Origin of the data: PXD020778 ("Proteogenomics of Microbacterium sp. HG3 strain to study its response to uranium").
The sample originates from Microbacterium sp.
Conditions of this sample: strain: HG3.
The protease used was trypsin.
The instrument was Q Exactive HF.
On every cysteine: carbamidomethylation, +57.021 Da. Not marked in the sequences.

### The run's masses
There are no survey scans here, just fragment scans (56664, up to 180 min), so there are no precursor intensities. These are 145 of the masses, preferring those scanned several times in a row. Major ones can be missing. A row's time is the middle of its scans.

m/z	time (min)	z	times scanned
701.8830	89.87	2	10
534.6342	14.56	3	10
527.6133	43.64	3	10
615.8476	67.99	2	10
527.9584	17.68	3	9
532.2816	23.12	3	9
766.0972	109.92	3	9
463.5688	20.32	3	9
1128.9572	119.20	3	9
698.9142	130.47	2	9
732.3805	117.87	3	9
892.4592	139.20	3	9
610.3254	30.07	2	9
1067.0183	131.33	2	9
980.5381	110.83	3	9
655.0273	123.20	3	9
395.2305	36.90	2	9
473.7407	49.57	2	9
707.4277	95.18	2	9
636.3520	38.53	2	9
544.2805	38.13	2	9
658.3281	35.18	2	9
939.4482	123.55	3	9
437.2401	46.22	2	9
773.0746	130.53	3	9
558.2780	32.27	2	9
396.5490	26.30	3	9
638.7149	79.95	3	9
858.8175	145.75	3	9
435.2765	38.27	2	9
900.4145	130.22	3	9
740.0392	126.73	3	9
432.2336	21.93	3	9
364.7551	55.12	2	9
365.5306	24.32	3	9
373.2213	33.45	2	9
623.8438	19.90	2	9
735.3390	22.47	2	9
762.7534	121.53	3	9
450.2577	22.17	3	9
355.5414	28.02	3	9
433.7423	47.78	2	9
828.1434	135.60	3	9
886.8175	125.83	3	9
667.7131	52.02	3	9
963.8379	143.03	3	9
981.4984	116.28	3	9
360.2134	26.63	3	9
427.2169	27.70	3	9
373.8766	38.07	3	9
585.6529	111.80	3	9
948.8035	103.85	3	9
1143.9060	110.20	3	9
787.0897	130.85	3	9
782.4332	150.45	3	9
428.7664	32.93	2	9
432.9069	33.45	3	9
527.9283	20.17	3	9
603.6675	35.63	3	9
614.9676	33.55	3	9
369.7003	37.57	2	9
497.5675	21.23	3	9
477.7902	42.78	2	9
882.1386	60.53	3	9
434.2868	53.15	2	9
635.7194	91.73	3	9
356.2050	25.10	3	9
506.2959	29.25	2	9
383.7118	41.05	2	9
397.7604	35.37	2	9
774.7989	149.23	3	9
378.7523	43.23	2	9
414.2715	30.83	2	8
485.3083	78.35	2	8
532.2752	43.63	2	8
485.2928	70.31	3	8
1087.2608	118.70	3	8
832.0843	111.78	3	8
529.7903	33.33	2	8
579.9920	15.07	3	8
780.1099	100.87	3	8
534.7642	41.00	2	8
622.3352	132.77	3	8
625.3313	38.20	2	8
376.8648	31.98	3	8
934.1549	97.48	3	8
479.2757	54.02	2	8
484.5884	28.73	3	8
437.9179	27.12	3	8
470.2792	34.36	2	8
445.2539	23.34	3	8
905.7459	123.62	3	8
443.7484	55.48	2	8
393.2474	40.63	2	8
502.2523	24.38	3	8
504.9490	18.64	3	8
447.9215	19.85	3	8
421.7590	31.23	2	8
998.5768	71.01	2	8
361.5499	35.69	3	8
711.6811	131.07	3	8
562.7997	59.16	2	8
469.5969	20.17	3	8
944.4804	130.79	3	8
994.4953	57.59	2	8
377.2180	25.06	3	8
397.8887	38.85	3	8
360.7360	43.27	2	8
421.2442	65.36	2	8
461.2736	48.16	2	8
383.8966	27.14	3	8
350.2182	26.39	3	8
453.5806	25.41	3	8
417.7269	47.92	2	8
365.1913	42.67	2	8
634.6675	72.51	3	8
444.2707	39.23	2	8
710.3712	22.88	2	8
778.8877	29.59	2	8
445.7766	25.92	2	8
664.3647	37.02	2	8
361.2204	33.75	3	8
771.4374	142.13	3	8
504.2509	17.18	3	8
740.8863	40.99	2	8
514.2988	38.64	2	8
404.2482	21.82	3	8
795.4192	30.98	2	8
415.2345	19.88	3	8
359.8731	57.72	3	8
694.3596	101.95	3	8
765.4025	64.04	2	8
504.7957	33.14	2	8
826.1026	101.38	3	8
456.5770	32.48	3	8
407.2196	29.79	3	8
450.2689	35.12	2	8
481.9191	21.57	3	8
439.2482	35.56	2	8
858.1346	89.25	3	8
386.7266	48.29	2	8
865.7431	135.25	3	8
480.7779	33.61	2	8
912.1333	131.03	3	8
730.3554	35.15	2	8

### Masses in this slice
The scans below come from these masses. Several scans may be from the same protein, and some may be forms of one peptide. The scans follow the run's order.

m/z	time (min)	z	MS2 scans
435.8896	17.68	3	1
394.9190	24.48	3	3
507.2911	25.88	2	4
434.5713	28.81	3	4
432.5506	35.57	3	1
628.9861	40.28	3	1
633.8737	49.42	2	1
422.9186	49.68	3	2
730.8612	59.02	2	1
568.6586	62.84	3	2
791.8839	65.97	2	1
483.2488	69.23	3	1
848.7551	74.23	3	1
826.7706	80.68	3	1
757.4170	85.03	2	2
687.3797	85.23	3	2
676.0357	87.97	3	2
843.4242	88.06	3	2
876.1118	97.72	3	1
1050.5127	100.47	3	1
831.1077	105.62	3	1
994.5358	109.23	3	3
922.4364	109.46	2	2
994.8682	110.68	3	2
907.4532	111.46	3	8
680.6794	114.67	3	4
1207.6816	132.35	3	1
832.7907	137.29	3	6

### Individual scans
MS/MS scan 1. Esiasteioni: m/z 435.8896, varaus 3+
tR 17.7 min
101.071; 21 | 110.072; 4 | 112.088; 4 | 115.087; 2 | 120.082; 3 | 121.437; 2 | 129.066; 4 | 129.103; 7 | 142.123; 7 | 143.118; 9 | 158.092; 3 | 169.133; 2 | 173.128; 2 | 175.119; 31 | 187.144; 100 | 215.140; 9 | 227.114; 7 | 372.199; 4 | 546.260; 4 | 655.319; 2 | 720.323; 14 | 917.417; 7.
Ranked matches:
#1 TLGASRPGEFDR | uncertain
Explained peaks:
175.119: y1
720.323: y6
546.260: y10++
215.140: b2
158.092: y1-NH3
187.144: a2
101.071: GA-CO internal
129.066: GA internal
372.199: GASR internal
112.088: Imm-R-NH3
120.082: Imm-F

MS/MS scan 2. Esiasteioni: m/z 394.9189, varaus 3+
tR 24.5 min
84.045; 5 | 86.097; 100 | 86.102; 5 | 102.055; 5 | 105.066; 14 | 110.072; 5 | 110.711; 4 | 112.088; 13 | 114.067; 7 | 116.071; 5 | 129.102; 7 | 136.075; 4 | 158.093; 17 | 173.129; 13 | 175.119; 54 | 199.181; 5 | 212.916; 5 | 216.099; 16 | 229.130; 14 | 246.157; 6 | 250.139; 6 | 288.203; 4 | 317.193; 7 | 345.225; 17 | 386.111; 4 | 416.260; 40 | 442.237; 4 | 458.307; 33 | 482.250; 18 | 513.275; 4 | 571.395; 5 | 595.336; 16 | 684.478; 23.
Ranked matches:
#1 RRADLILVAR | secure
Explained peaks:
175.119: y1
246.157: y2
345.225: y3
458.307: y4
571.395: y5
684.478: y6
250.139: b4++
158.093: y1-NH3
229.130: y2-NH3
482.250: b4-NH3
595.336: b5-NH3
86.097: Imm-L/I
112.088: Imm-R-NH3

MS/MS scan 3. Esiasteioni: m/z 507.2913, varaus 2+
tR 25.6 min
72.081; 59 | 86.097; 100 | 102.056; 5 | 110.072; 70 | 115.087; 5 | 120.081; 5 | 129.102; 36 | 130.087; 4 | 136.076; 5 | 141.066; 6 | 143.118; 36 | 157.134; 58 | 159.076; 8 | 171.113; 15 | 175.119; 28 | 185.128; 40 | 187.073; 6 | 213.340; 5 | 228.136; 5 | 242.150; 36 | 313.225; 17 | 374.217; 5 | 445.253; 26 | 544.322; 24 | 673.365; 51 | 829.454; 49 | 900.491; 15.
Ranked matches:
#1 LAGVEVAAQR | secure
Explained peaks:
175.119: y1
374.217: y3
445.253: y4
544.322: y5
673.365: y6
829.454: y8
900.491: y9
185.128: b2
242.150: b3
157.134: a2
143.118: VA-CO internal
171.113: VA internal
228.136: AGV internal
72.081: Imm-V
86.097: Imm-L/I
102.056: Imm-E

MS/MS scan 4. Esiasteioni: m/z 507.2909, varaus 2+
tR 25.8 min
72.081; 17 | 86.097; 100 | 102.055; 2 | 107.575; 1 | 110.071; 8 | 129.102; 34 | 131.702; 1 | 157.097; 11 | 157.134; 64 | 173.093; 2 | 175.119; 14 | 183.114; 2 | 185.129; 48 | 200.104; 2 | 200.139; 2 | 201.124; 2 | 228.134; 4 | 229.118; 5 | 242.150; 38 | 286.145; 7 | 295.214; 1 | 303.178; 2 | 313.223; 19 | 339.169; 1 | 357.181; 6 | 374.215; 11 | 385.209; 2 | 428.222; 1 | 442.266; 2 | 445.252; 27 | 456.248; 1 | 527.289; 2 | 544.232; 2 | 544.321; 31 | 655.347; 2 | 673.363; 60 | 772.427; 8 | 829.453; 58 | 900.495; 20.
The same precursor as scan 3 and at about the same time. The peaks in common include that scan's b3, y1, y3, y4, y5, y6, y8 and y9.
Ranked matches:
#1 LAGVEVAAQR | secure
Explained peaks:
175.119: y1
303.178: y2
374.215: y3
445.252: y4
544.321: y5
673.363: y6
772.427: y7
829.453: y8
900.495: y9
185.129: b2
242.150: b3
428.222: y4-NH3
527.289: y5-NH3
655.347: y6-H2O
157.134: a2
129.102: GV-CO internal
157.097: GV internal
200.104: AQ internal
201.124: VE-CO internal
228.134: AGV internal
229.118: VE internal
385.209: GVEV internal
72.081: Imm-V
86.097: Imm-L/I
102.055: Imm-E

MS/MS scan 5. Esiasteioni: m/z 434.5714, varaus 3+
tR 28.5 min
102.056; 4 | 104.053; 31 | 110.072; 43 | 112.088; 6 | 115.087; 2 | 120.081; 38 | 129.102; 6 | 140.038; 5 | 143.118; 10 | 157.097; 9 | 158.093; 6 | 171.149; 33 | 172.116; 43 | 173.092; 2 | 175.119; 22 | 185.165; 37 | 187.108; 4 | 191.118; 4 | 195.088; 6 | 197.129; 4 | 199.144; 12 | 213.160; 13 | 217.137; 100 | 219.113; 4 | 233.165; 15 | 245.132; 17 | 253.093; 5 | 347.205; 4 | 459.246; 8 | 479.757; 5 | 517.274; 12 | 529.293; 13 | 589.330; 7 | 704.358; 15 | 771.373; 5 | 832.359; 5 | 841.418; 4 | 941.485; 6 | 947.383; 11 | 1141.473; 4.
Ranked matches:
#1 MIVGLDRPTSGR | probable
Explained peaks:
175.119: y1
517.274: y5
479.757: y9++
529.293: y10++
245.132: b2
158.093: y1-NH3
771.373: y7-NH3
941.485: y9-NH3
217.137: a2
104.053: Imm-M
112.088: Imm-R-NH3

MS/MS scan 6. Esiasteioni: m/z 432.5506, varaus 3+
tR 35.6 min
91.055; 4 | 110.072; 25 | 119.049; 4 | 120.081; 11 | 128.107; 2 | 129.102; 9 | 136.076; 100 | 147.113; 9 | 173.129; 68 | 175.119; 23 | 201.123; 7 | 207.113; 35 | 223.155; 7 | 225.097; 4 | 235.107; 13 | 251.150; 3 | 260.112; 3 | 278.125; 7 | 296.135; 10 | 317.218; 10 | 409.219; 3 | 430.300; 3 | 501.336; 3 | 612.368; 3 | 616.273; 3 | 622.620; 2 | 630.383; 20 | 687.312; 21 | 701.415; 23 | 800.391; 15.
Ranked matches:
#1 SLASHLAYYDR | secure
Explained peaks:
175.119: y1
616.273: y4
687.312: y5
800.391: y6
201.123: b2
173.129: a2
207.113: AY-CO internal
223.155: HL-CO internal
225.097: SH internal
235.107: AY internal
251.150: HL internal
278.125: ASH-H2O internal
296.135: ASH internal
409.219: LASH internal
110.072: Imm-H
136.076: Imm-Y

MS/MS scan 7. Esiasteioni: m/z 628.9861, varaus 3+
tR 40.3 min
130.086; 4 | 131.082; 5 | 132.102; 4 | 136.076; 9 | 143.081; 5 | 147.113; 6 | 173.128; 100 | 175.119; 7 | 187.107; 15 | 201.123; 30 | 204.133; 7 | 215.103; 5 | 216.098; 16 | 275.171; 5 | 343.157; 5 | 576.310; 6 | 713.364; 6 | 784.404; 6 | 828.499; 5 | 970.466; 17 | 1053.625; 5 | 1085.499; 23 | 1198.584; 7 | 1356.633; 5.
Ranked matches:
#1 TVSAGLSAIDGEAHATTAGR | probable
Explained peaks:
175.119: y1
576.310: y6
713.364: y7
784.404: y8
970.466: y10
1085.499: y11
1198.584: y12
1356.633: y14
201.123: b2
173.128: a2
187.107: VS internal
216.098: SAG internal

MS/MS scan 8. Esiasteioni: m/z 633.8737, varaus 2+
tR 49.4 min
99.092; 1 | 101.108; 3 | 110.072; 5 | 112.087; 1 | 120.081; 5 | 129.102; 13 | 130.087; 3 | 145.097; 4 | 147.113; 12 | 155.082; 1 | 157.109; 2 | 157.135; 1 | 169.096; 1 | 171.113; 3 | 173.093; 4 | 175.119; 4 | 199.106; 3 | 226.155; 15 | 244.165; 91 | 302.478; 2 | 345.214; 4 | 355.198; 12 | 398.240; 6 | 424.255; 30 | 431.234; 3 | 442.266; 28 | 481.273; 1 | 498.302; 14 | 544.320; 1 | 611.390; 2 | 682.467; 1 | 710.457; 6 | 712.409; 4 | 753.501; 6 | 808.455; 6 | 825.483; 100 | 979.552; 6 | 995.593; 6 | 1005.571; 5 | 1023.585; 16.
Ranked matches:
#1 RLIDIVDPTPK | secure
Explained peaks:
147.113: y1
244.165: y2
345.214: y3
442.266: y4
498.302: b4
611.390: b5
710.457: b6
825.483: b7
1023.585: b9
129.102: y1-H2O
130.087: y1-NH3
226.155: y2-H2O
424.255: y4-H2O
979.552: y9-H2O
481.273: b4-NH3
808.455: b7-NH3
1005.571: b9-H2O
995.593: a9
171.113: PT-CO internal
199.106: PT internal
101.108: Imm-K
112.087: Imm-R-NH3

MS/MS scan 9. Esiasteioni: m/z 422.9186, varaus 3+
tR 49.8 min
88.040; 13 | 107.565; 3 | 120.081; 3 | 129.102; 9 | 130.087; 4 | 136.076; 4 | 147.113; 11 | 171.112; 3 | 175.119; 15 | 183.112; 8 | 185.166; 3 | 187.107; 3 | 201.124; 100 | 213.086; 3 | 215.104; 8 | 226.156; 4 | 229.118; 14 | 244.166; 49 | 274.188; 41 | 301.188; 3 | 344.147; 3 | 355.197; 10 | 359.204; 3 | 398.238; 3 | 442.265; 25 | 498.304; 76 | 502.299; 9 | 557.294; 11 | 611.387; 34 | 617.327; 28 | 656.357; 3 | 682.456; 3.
Same neutral mass as scan 8, at another charge and at about the same time. Recurring here: scan 8's b4, b5, y1, y2 and y4.
Ranked matches:
#1 RLIDIVDPTPK | secure
Explained peaks:
147.113: y1
244.166: y2
442.265: y4
557.294: y5
656.357: y6
498.304: b4
611.387: b5
129.102: y1-H2O
130.087: y1-NH3
226.156: y2-H2O
187.107: VD-CO internal
201.124: ID-CO internal
213.086: DP internal
215.104: VD internal
229.118: ID internal
88.040: Imm-D

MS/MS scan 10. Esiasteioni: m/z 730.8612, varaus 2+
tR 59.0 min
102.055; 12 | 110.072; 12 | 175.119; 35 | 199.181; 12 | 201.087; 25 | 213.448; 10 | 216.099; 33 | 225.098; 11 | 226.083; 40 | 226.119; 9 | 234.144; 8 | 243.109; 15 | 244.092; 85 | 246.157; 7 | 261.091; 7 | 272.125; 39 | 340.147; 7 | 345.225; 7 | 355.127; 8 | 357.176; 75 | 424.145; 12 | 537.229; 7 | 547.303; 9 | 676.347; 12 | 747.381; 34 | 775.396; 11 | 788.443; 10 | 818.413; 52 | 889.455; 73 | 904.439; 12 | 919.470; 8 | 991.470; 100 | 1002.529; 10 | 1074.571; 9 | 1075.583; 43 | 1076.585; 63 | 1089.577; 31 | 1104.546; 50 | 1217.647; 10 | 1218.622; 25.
Ranked matches:
#1 QNESLAAAEMLGAR | secure
Explained peaks:
175.119: y1
246.157: y2
547.303: y5
676.347: y6
747.381: y7
818.413: y8
889.455: y9
1002.529: y10
1089.577: y11
1218.622: y12
243.109: b2
225.098: b2-H2O
226.083: b2-NH3
355.127: b3-NH3
272.125: AAE internal
102.055: Imm-E

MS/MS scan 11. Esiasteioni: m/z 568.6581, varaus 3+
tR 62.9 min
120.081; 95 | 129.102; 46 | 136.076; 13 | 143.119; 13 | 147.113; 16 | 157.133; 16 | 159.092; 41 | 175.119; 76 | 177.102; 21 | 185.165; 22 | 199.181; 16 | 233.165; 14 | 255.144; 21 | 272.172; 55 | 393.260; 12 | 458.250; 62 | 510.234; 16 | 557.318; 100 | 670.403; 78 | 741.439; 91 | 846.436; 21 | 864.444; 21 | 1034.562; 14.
Ranked matches:
#1 VLAHGPTSTVALVWPR | probable
Explained peaks:
175.119: y1
272.172: y2
458.250: y3
557.318: y4
670.403: y5
741.439: y6
1034.562: b11
255.144: y2-NH3
185.165: a2
159.092: Imm-W

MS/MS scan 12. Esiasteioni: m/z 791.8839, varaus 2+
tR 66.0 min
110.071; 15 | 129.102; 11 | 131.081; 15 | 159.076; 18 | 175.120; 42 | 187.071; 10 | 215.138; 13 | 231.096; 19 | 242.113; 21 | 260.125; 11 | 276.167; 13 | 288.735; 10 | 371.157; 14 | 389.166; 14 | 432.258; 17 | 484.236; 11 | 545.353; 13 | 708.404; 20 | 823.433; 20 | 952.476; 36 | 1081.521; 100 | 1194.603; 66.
Ranked matches:
#1 SATELEEDYLGVTR | secure
Explained peaks:
175.120: y1
276.167: y2
432.258: y4
708.404: y6
823.433: y7
952.476: y8
1081.521: y9
1194.603: y10
159.076: b2
260.125: b3
389.166: b4
242.113: b3-H2O
371.157: b4-H2O
484.236: b5-H2O
131.081: a2
231.096: TE internal

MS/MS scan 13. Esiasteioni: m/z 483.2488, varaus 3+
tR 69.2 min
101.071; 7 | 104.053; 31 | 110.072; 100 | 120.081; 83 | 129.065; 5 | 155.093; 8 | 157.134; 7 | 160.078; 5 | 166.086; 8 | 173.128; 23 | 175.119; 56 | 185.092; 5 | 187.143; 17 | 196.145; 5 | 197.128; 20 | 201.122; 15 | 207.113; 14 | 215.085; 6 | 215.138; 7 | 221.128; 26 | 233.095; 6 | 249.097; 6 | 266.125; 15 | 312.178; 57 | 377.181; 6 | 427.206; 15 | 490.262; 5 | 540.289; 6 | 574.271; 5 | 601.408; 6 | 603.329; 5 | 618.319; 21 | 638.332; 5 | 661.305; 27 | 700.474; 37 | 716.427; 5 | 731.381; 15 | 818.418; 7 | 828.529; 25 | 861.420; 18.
Ranked matches:
#1 QLMTLSLSFDHR | secure
Explained peaks:
175.119: y1
312.178: y2
427.206: y3
574.271: y4
661.305: y5
861.420: y7
101.071: a1
173.128: LS-CO internal
187.143: TL-CO internal
197.128: TL-H2O internal
201.122: LS internal
215.085: MT-H2O internal
215.138: TL internal
233.095: MT internal
104.053: Imm-M
110.072: Imm-H
120.081: Imm-F

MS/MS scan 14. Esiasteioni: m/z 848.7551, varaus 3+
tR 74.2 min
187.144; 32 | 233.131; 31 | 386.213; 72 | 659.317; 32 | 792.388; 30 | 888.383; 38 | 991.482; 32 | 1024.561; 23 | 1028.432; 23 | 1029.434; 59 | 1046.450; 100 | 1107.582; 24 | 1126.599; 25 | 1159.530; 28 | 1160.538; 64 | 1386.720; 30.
Ranked matches:
#1 IASWRPDVVTLM(ox)IGTNDASDGGPR | probable
Explained peaks:
386.213: y4
659.317: y7
888.383: y9
1046.450: y11
1159.530: y12
1024.561: b9
1028.432: y11-H2O
1029.434: y11-NH3
1107.582: b10-H2O

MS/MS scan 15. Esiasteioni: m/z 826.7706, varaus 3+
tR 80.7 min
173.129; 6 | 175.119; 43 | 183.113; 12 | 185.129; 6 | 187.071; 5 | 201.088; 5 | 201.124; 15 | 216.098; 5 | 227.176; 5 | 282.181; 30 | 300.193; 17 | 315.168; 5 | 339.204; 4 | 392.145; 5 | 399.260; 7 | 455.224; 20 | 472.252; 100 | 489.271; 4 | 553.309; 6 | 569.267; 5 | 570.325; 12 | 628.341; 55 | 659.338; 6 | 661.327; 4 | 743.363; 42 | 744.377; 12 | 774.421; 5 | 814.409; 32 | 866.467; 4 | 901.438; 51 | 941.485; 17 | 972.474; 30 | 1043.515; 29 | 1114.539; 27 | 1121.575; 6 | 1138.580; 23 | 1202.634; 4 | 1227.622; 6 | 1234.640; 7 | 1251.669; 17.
Ranked matches:
#1 VTVVGNPANTNALIAAASADGVPAER | secure
Explained peaks:
175.119: y1
472.252: y4
628.341: y6
743.363: y7
814.409: y8
901.438: y9
972.474: y10
1043.515: y11
1114.539: y12
1227.622: y13
201.124: b2
300.193: b3
399.260: b4
570.325: b6
1138.580: b12
1251.669: b13
455.224: y4-NH3
183.113: b2-H2O
282.181: b3-H2O
1234.640: b13-NH3
173.129: a2
185.129: AL internal
187.071: AD internal
201.088: AE internal
216.098: NT internal
227.176: LI internal
569.267: PANTNA internal

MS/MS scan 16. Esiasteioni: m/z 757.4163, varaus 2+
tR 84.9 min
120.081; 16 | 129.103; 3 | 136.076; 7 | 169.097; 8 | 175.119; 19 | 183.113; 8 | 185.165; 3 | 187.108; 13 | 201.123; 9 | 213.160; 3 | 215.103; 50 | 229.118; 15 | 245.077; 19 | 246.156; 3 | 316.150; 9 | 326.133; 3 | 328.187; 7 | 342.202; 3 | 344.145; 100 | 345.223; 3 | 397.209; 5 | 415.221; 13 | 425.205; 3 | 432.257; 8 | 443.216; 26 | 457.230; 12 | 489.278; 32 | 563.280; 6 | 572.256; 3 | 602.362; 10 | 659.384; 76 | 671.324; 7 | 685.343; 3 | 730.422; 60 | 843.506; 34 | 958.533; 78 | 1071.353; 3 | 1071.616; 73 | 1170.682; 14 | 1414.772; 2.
Ranked matches:
#1 VDEVIDLAGIGSVAR | secure
Explained peaks:
175.119: y1
246.156: y2
345.223: y3
432.257: y4
489.278: y5
602.362: y6
659.384: y7
730.422: y8
843.506: y9
958.533: y10
1071.616: y11
1170.682: y12
215.103: b2
344.145: b3
443.216: b4
671.324: b6
326.133: b3-H2O
425.205: b4-H2O
187.108: a2
316.150: a3
415.221: a4
185.165: VI-CO internal
201.123: EV-CO internal
213.160: VI internal
229.118: EV internal
245.077: DE internal
328.187: VID internal
342.202: EVI internal
457.230: DEVI internal

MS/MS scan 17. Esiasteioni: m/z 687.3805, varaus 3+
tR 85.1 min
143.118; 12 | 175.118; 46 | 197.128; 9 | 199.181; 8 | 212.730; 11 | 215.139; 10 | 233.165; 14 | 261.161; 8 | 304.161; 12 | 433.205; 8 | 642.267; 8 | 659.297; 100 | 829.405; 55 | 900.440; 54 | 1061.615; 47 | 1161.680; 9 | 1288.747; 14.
Ranked matches:
#1 LFYRPLLSAVAGLPEEER | secure
Explained peaks:
175.118: y1
304.161: y2
433.205: y3
659.297: y5
829.405: y7
900.440: y8
261.161: b2
1061.615: b9
1288.747: b12
642.267: y5-NH3
233.165: a2

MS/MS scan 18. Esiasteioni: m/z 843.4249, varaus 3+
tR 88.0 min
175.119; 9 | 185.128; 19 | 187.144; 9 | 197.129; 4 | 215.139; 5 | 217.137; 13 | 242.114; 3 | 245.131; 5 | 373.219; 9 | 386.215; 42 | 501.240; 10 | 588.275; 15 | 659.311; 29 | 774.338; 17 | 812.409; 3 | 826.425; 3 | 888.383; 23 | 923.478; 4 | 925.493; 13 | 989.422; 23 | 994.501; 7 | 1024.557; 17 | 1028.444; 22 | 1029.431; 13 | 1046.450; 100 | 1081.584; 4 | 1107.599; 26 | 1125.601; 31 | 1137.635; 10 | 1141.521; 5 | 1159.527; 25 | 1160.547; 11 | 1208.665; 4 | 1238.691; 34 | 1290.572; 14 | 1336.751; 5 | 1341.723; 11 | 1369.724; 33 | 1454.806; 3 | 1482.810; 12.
Against scan 14, this peptide measures about 15.99 Da lighter. Shared peaks include that scan's b9, y4, y7, y9, y11 and y12.
Ranked matches:
#1 IASWRPDVVTLMIGTNDASDGGPR | secure
Explained peaks:
175.119: y1
386.215: y4
501.240: y5
588.275: y6
659.311: y7
774.338: y8
888.383: y9
989.422: y10
1046.450: y11
1159.527: y12
1290.572: y13
185.128: b2
826.425: b7
925.493: b8
1024.557: b9
1125.601: b10
1238.691: b11
1369.724: b12
1482.810: b13
1028.444: y11-H2O
1029.431: y11-NH3
1141.521: y12-H2O
1107.599: b10-H2O
187.144: TL-CO internal
197.129: TL-H2O internal
215.139: TL internal
217.137: LM-CO internal
245.131: LM internal

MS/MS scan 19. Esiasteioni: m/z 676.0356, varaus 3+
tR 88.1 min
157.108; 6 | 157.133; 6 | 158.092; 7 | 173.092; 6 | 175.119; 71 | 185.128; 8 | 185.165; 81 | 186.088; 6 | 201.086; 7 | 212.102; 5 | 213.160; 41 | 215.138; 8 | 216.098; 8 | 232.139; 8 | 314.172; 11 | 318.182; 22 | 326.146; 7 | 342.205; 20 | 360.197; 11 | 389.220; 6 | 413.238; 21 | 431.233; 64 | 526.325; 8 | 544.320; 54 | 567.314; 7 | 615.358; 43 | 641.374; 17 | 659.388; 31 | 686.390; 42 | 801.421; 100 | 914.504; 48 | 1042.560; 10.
Ranked matches:
#1 VLEALTAANTQIDAAIAQGR | secure
Explained peaks:
175.119: y1
232.139: y2
360.197: y3
431.233: y4
544.320: y5
615.358: y6
686.390: y7
801.421: y8
914.504: y9
1042.560: y10
213.160: b2
342.205: b3
413.238: b4
526.325: b5
157.108: y1-H2O
158.092: y1-NH3
185.165: a2
157.133: AL-CO internal
173.092: TA internal
185.128: AL internal
186.088: AN internal
201.086: EA internal
215.138: LT internal
216.098: NT internal
314.172: LEA internal

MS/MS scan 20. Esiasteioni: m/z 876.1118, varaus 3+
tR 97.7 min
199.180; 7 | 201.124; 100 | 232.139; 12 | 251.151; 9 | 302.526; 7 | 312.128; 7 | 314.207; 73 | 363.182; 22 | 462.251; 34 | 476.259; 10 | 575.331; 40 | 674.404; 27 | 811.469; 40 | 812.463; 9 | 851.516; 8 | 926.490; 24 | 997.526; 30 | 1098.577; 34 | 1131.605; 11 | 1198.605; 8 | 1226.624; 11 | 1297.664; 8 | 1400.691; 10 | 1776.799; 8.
Ranked matches:
#1 TVLLSSHLMSEMAQTADHVIVMGR | secure
Explained peaks:
232.139: y2
363.182: y3
462.251: y4
575.331: y5
674.404: y6
811.469: y7
926.490: y8
997.526: y9
1098.577: y10
1226.624: y11
1297.664: y12
201.124: b2
314.207: b3
1198.605: b11
1400.691: b13
251.151: HL internal
312.128: SSH internal

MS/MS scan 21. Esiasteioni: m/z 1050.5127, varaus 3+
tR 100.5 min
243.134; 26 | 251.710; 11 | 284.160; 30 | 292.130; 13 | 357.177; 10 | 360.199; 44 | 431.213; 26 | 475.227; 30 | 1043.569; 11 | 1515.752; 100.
Ranked matches:
#1 STLEVEDEIYQVEVPMEDVVEIKN(deam)GQR | uncertain
Explained peaks:
360.199: y3
475.227: y4
1515.752: y13
431.213: b4
284.160: b3-H2O
243.134: LE internal
292.130: YQ internal
357.177: QVE internal

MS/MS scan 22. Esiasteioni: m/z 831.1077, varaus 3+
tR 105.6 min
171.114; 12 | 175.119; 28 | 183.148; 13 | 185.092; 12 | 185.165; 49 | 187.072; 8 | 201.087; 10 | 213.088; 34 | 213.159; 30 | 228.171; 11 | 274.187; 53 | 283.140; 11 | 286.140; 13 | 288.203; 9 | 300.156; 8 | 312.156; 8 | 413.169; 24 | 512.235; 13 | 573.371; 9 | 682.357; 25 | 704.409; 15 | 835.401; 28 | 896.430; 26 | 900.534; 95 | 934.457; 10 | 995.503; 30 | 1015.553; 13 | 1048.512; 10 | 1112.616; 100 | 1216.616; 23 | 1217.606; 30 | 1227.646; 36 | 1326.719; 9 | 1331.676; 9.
Ranked matches:
#1 VLAEAPDAEVVAVDPDPVMLATLR | secure
Explained peaks:
175.119: y1
288.203: y2
573.371: y5
704.409: y6
900.534: y8
1015.553: y9
1112.616: y10
1227.646: y11
1326.719: y12
213.159: b2
896.430: b9
995.503: b10
185.165: a2
171.114: VA internal
185.092: PD-CO internal
187.072: DA internal
201.087: AE internal
213.088: PD internal
286.140: AVD internal
300.156: AEV internal
312.156: VDP internal
413.169: EAPD internal
512.235: PDAEV internal

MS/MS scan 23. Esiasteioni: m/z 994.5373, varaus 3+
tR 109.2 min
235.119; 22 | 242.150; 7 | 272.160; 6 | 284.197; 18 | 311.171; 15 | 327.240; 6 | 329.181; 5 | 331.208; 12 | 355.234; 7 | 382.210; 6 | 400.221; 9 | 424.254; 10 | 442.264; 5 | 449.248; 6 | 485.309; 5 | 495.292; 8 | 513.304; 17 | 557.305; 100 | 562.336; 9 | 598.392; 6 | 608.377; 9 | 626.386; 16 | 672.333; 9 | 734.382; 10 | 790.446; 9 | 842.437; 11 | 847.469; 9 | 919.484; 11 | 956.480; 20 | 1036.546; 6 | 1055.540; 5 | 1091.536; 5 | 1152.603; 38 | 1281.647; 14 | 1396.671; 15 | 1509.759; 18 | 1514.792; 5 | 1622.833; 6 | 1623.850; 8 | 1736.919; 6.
Ranked matches:
#1 LGIASALLGDPHTLILDEPVNGLDPEGVR | secure
Explained peaks:
331.208: y3
557.305: y5
672.333: y6
842.437: y8
956.480: y9
1055.540: y10
1152.603: y11
1281.647: y12
1396.671: y13
1509.759: y14
1622.833: y15
284.197: b3
355.234: b4
442.264: b5
513.304: b6
626.386: b7
424.254: b5-H2O
495.292: b6-H2O
608.377: b7-H2O
327.240: a4
485.309: a6
598.392: a7
235.119: PH internal
242.150: GIA internal
272.160: IAS internal
311.171: PVN internal
329.181: GIAS internal
449.248: PHTL internal
562.336: PHTLI internal
1623.850: y15 13C

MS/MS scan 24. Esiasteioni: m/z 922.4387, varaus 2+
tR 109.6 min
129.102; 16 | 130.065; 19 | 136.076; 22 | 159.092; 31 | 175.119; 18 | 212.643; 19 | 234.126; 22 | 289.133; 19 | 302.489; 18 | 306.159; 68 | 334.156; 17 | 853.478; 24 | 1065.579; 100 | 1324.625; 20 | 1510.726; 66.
Ranked matches:
#1 WFADGSDPDYALLAFR | probable
Explained peaks:
175.119: y1
1065.579: y9
1510.726: y14
334.156: b2
306.159: a2
136.076: Imm-Y
159.092: Imm-W

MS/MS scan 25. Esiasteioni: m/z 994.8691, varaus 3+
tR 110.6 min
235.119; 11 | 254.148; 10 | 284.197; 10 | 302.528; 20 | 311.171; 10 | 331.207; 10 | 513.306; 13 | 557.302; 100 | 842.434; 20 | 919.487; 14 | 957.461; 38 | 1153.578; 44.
Against scan 23, this peptide measures about 1.00 Da heavier. Shared peaks include scan 23's b3, b6, y3, y5 and y8. Shifted by that mass: scan 23's y9 to 957.461, y11 to 1153.578.
Ranked matches:
#1 LGIASALLGDPHTLILDEPVN(deam)GLDPEGVR | probable
Explained peaks:
331.207: y3
557.302: y5
842.434: y8
957.461: y9
1153.578: y11
919.487: y17++
284.197: b3
513.306: b6
235.119: PH internal

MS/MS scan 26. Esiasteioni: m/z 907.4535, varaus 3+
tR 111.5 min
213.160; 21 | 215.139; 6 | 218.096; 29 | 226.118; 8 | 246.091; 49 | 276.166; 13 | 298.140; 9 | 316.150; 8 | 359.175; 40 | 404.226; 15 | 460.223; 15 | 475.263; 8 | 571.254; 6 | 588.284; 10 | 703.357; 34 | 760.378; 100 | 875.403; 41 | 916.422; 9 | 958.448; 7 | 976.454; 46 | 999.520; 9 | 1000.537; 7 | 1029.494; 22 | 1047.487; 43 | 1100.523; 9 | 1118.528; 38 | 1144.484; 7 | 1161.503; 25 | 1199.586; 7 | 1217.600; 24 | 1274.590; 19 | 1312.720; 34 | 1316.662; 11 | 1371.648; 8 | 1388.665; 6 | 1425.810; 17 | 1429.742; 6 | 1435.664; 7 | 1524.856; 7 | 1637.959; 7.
Ranked matches:
#1 NMITGAAQM(ox)DGAILVVAATDGPMAQTR at M+1 | probable
Explained peaks:
276.166: y2
404.226: y3
475.263: y4
703.357: y6
760.378: y7
875.403: y8
976.454: y9
1047.487: y10
1118.528: y11
1217.600: y12
1316.662: y13
1429.742: y14
246.091: b2
359.175: b3
460.223: b4
588.284: b6
958.448: y9-H2O
1100.523: y11-H2O
1199.586: y12-H2O
571.254: b6-NH3
218.096: a2
213.160: LV internal
215.139: IT internal

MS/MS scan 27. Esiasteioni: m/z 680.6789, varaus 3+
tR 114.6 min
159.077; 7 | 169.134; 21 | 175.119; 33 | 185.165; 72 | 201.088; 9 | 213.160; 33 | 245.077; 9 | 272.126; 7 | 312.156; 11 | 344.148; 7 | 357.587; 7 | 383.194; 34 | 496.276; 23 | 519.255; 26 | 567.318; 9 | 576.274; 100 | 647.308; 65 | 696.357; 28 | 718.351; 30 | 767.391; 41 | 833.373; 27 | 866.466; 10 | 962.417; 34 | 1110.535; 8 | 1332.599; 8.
Ranked matches:
#1 IVPVDAIAEAVEDAAGGSAER | probable
Explained peaks:
175.119: y1
519.255: y5
576.274: y6
647.308: y7
718.351: y8
833.373: y9
962.417: y10
1332.599: y14
213.160: b2
185.165: a2
159.077: SA internal
201.088: AE internal
245.077: ED internal
272.126: AEA internal
312.156: PVD internal
344.148: VED internal
383.194: PVDA internal
496.276: PVDAI internal

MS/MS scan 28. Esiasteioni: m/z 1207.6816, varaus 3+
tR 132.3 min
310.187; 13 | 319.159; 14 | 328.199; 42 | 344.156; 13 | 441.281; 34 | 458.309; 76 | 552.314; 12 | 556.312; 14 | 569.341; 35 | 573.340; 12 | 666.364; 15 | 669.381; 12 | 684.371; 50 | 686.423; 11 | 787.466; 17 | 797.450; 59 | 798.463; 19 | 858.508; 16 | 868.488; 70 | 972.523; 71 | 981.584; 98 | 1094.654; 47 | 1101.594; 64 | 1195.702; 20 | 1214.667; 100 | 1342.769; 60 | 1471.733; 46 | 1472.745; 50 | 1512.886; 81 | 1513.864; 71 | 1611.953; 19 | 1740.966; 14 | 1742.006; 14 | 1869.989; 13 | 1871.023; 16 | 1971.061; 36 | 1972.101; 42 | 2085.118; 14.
Ranked matches: not identified
Several fragments fit a peptide of similar m/z: KAQLQDIAILTGGQVITEEVGLKLENATLDLLGR/3 at m/z 1207.35, with b3 328.199, b4 441.281, y4 458.309, b5 569.341, b6 684.371, y6 686.423, y7 787.466, b7 797.450, y8 858.508, b8 868.488, b10 1094.654, y10 1101.594, b11 1195.702, y11 1214.667, y12 1342.769, y15 1611.953

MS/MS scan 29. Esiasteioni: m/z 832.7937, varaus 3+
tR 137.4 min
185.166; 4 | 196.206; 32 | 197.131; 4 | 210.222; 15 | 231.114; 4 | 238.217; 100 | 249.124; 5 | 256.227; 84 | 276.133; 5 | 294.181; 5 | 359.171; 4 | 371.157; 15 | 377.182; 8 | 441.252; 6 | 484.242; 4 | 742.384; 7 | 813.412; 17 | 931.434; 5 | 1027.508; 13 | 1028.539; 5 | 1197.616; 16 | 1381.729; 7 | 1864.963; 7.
Ranked matches: no confident match

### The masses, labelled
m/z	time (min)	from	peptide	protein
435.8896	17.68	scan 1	TLGASRPGEFDR (uncertain)	-
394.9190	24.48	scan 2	RRADLILVAR	-
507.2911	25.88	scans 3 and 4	LAGVEVAAQR	-
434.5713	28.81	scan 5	MIVGLDRPTSGR	ABC transporter ATP-binding protein (A0ACD4B3V4)
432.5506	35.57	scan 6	SLASHLAYYDR	Bifunctional [glutamine synthetase] adenylyltransferase/[glutamine synthetase]-adenylyl-L-tyrosine phosphorylase (A0AAD4A0E2)
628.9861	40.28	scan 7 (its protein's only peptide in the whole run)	TVSAGLSAIDGEAHATTAGR	Helix-turn-helix domain-containing protein (A0AAJ5VCL0) (rests on one peptide)
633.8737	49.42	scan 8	RLIDIVDPTPK	rpsJ
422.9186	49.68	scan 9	RLIDIVDPTPK	rpsJ
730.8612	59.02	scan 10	QNESLAAAEMLGAR	-
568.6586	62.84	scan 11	VLAHGPTSTVALVWPR	-
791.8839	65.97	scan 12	SATELEEDYLGVTR	Bifunctional [glutamine synthetase] adenylyltransferase/[glutamine synthetase]-adenylyl-L-tyrosine phosphorylase (A0AAD4A0E2)
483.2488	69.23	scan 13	QLMTLSLSFDHR	-
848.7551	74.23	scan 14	IASWRPDVVTLM(ox)IGTNDASDGGPR	-
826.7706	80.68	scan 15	VTVVGNPANTNALIAAASADGVPAER	-
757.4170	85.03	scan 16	VDEVIDLAGIGSVAR	ABC transporter ATP-binding protein (A0ACD4B3V4)
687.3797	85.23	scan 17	LFYRPLLSAVAGLPEEER	Bifunctional [glutamine synthetase] adenylyltransferase/[glutamine synthetase]-adenylyl-L-tyrosine phosphorylase (A0AAD4A0E2)
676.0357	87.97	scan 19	VLEALTAANTQIDAAIAQGR	-
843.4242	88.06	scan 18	IASWRPDVVTLMIGTNDASDGGPR	-
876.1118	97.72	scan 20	TVLLSSHLMSEMAQTADHVIVMGR	ABC transporter ATP-binding protein (A0ACD4B3V4)
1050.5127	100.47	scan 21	STLEVEDEIYQVEVPMEDVVEIKN(deam)GQR (uncertain)	-
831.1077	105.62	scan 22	VLAEAPDAEVVAVDPDPVMLATLR	-
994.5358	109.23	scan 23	LGIASALLGDPHTLILDEPVNGLDPEGVR	ABC transporter ATP-binding protein (A0ACD4B3V4)
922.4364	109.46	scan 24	WFADGSDPDYALLAFR	Bifunctional [glutamine synthetase] adenylyltransferase/[glutamine synthetase]-adenylyl-L-tyrosine phosphorylase (A0AAD4A0E2)
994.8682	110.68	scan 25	LGIASALLGDPHTLILDEPVN(deam)GLDPEGVR	ABC transporter ATP-binding protein (A0ACD4B3V4)
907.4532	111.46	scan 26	NMITGAAQM(ox)DGAILVVAATDGPMAQTR at M+1	tuf
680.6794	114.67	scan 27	IVPVDAIAEAVEDAAGGSAER	-
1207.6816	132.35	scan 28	unlabelled	-
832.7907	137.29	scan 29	unlabelled	-

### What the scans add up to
- Scans 5, 16, 20, 23 and 25: 4 peptides of ABC transporter ATP-binding protein (NMQ05_13590, A0ACD4B3V4, Microbacterium maritypicum). These scans cover residues 46-57, 108-122, 136-164 and 179-202 of its 303 residues.
- Scans 6, 12, 17 and 24: 4 peptides of Bifunctional [glutamine synthetase] adenylyltransferase/[glutamine synthetase]-adenylyl-L-tyrosine phosphorylase (F6W70_08990, A0AAD4A0E2, Microbacterium maritypicum). These scans cover residues 291-301, 488-505, 555-570 and 966-979 of its 991 residues.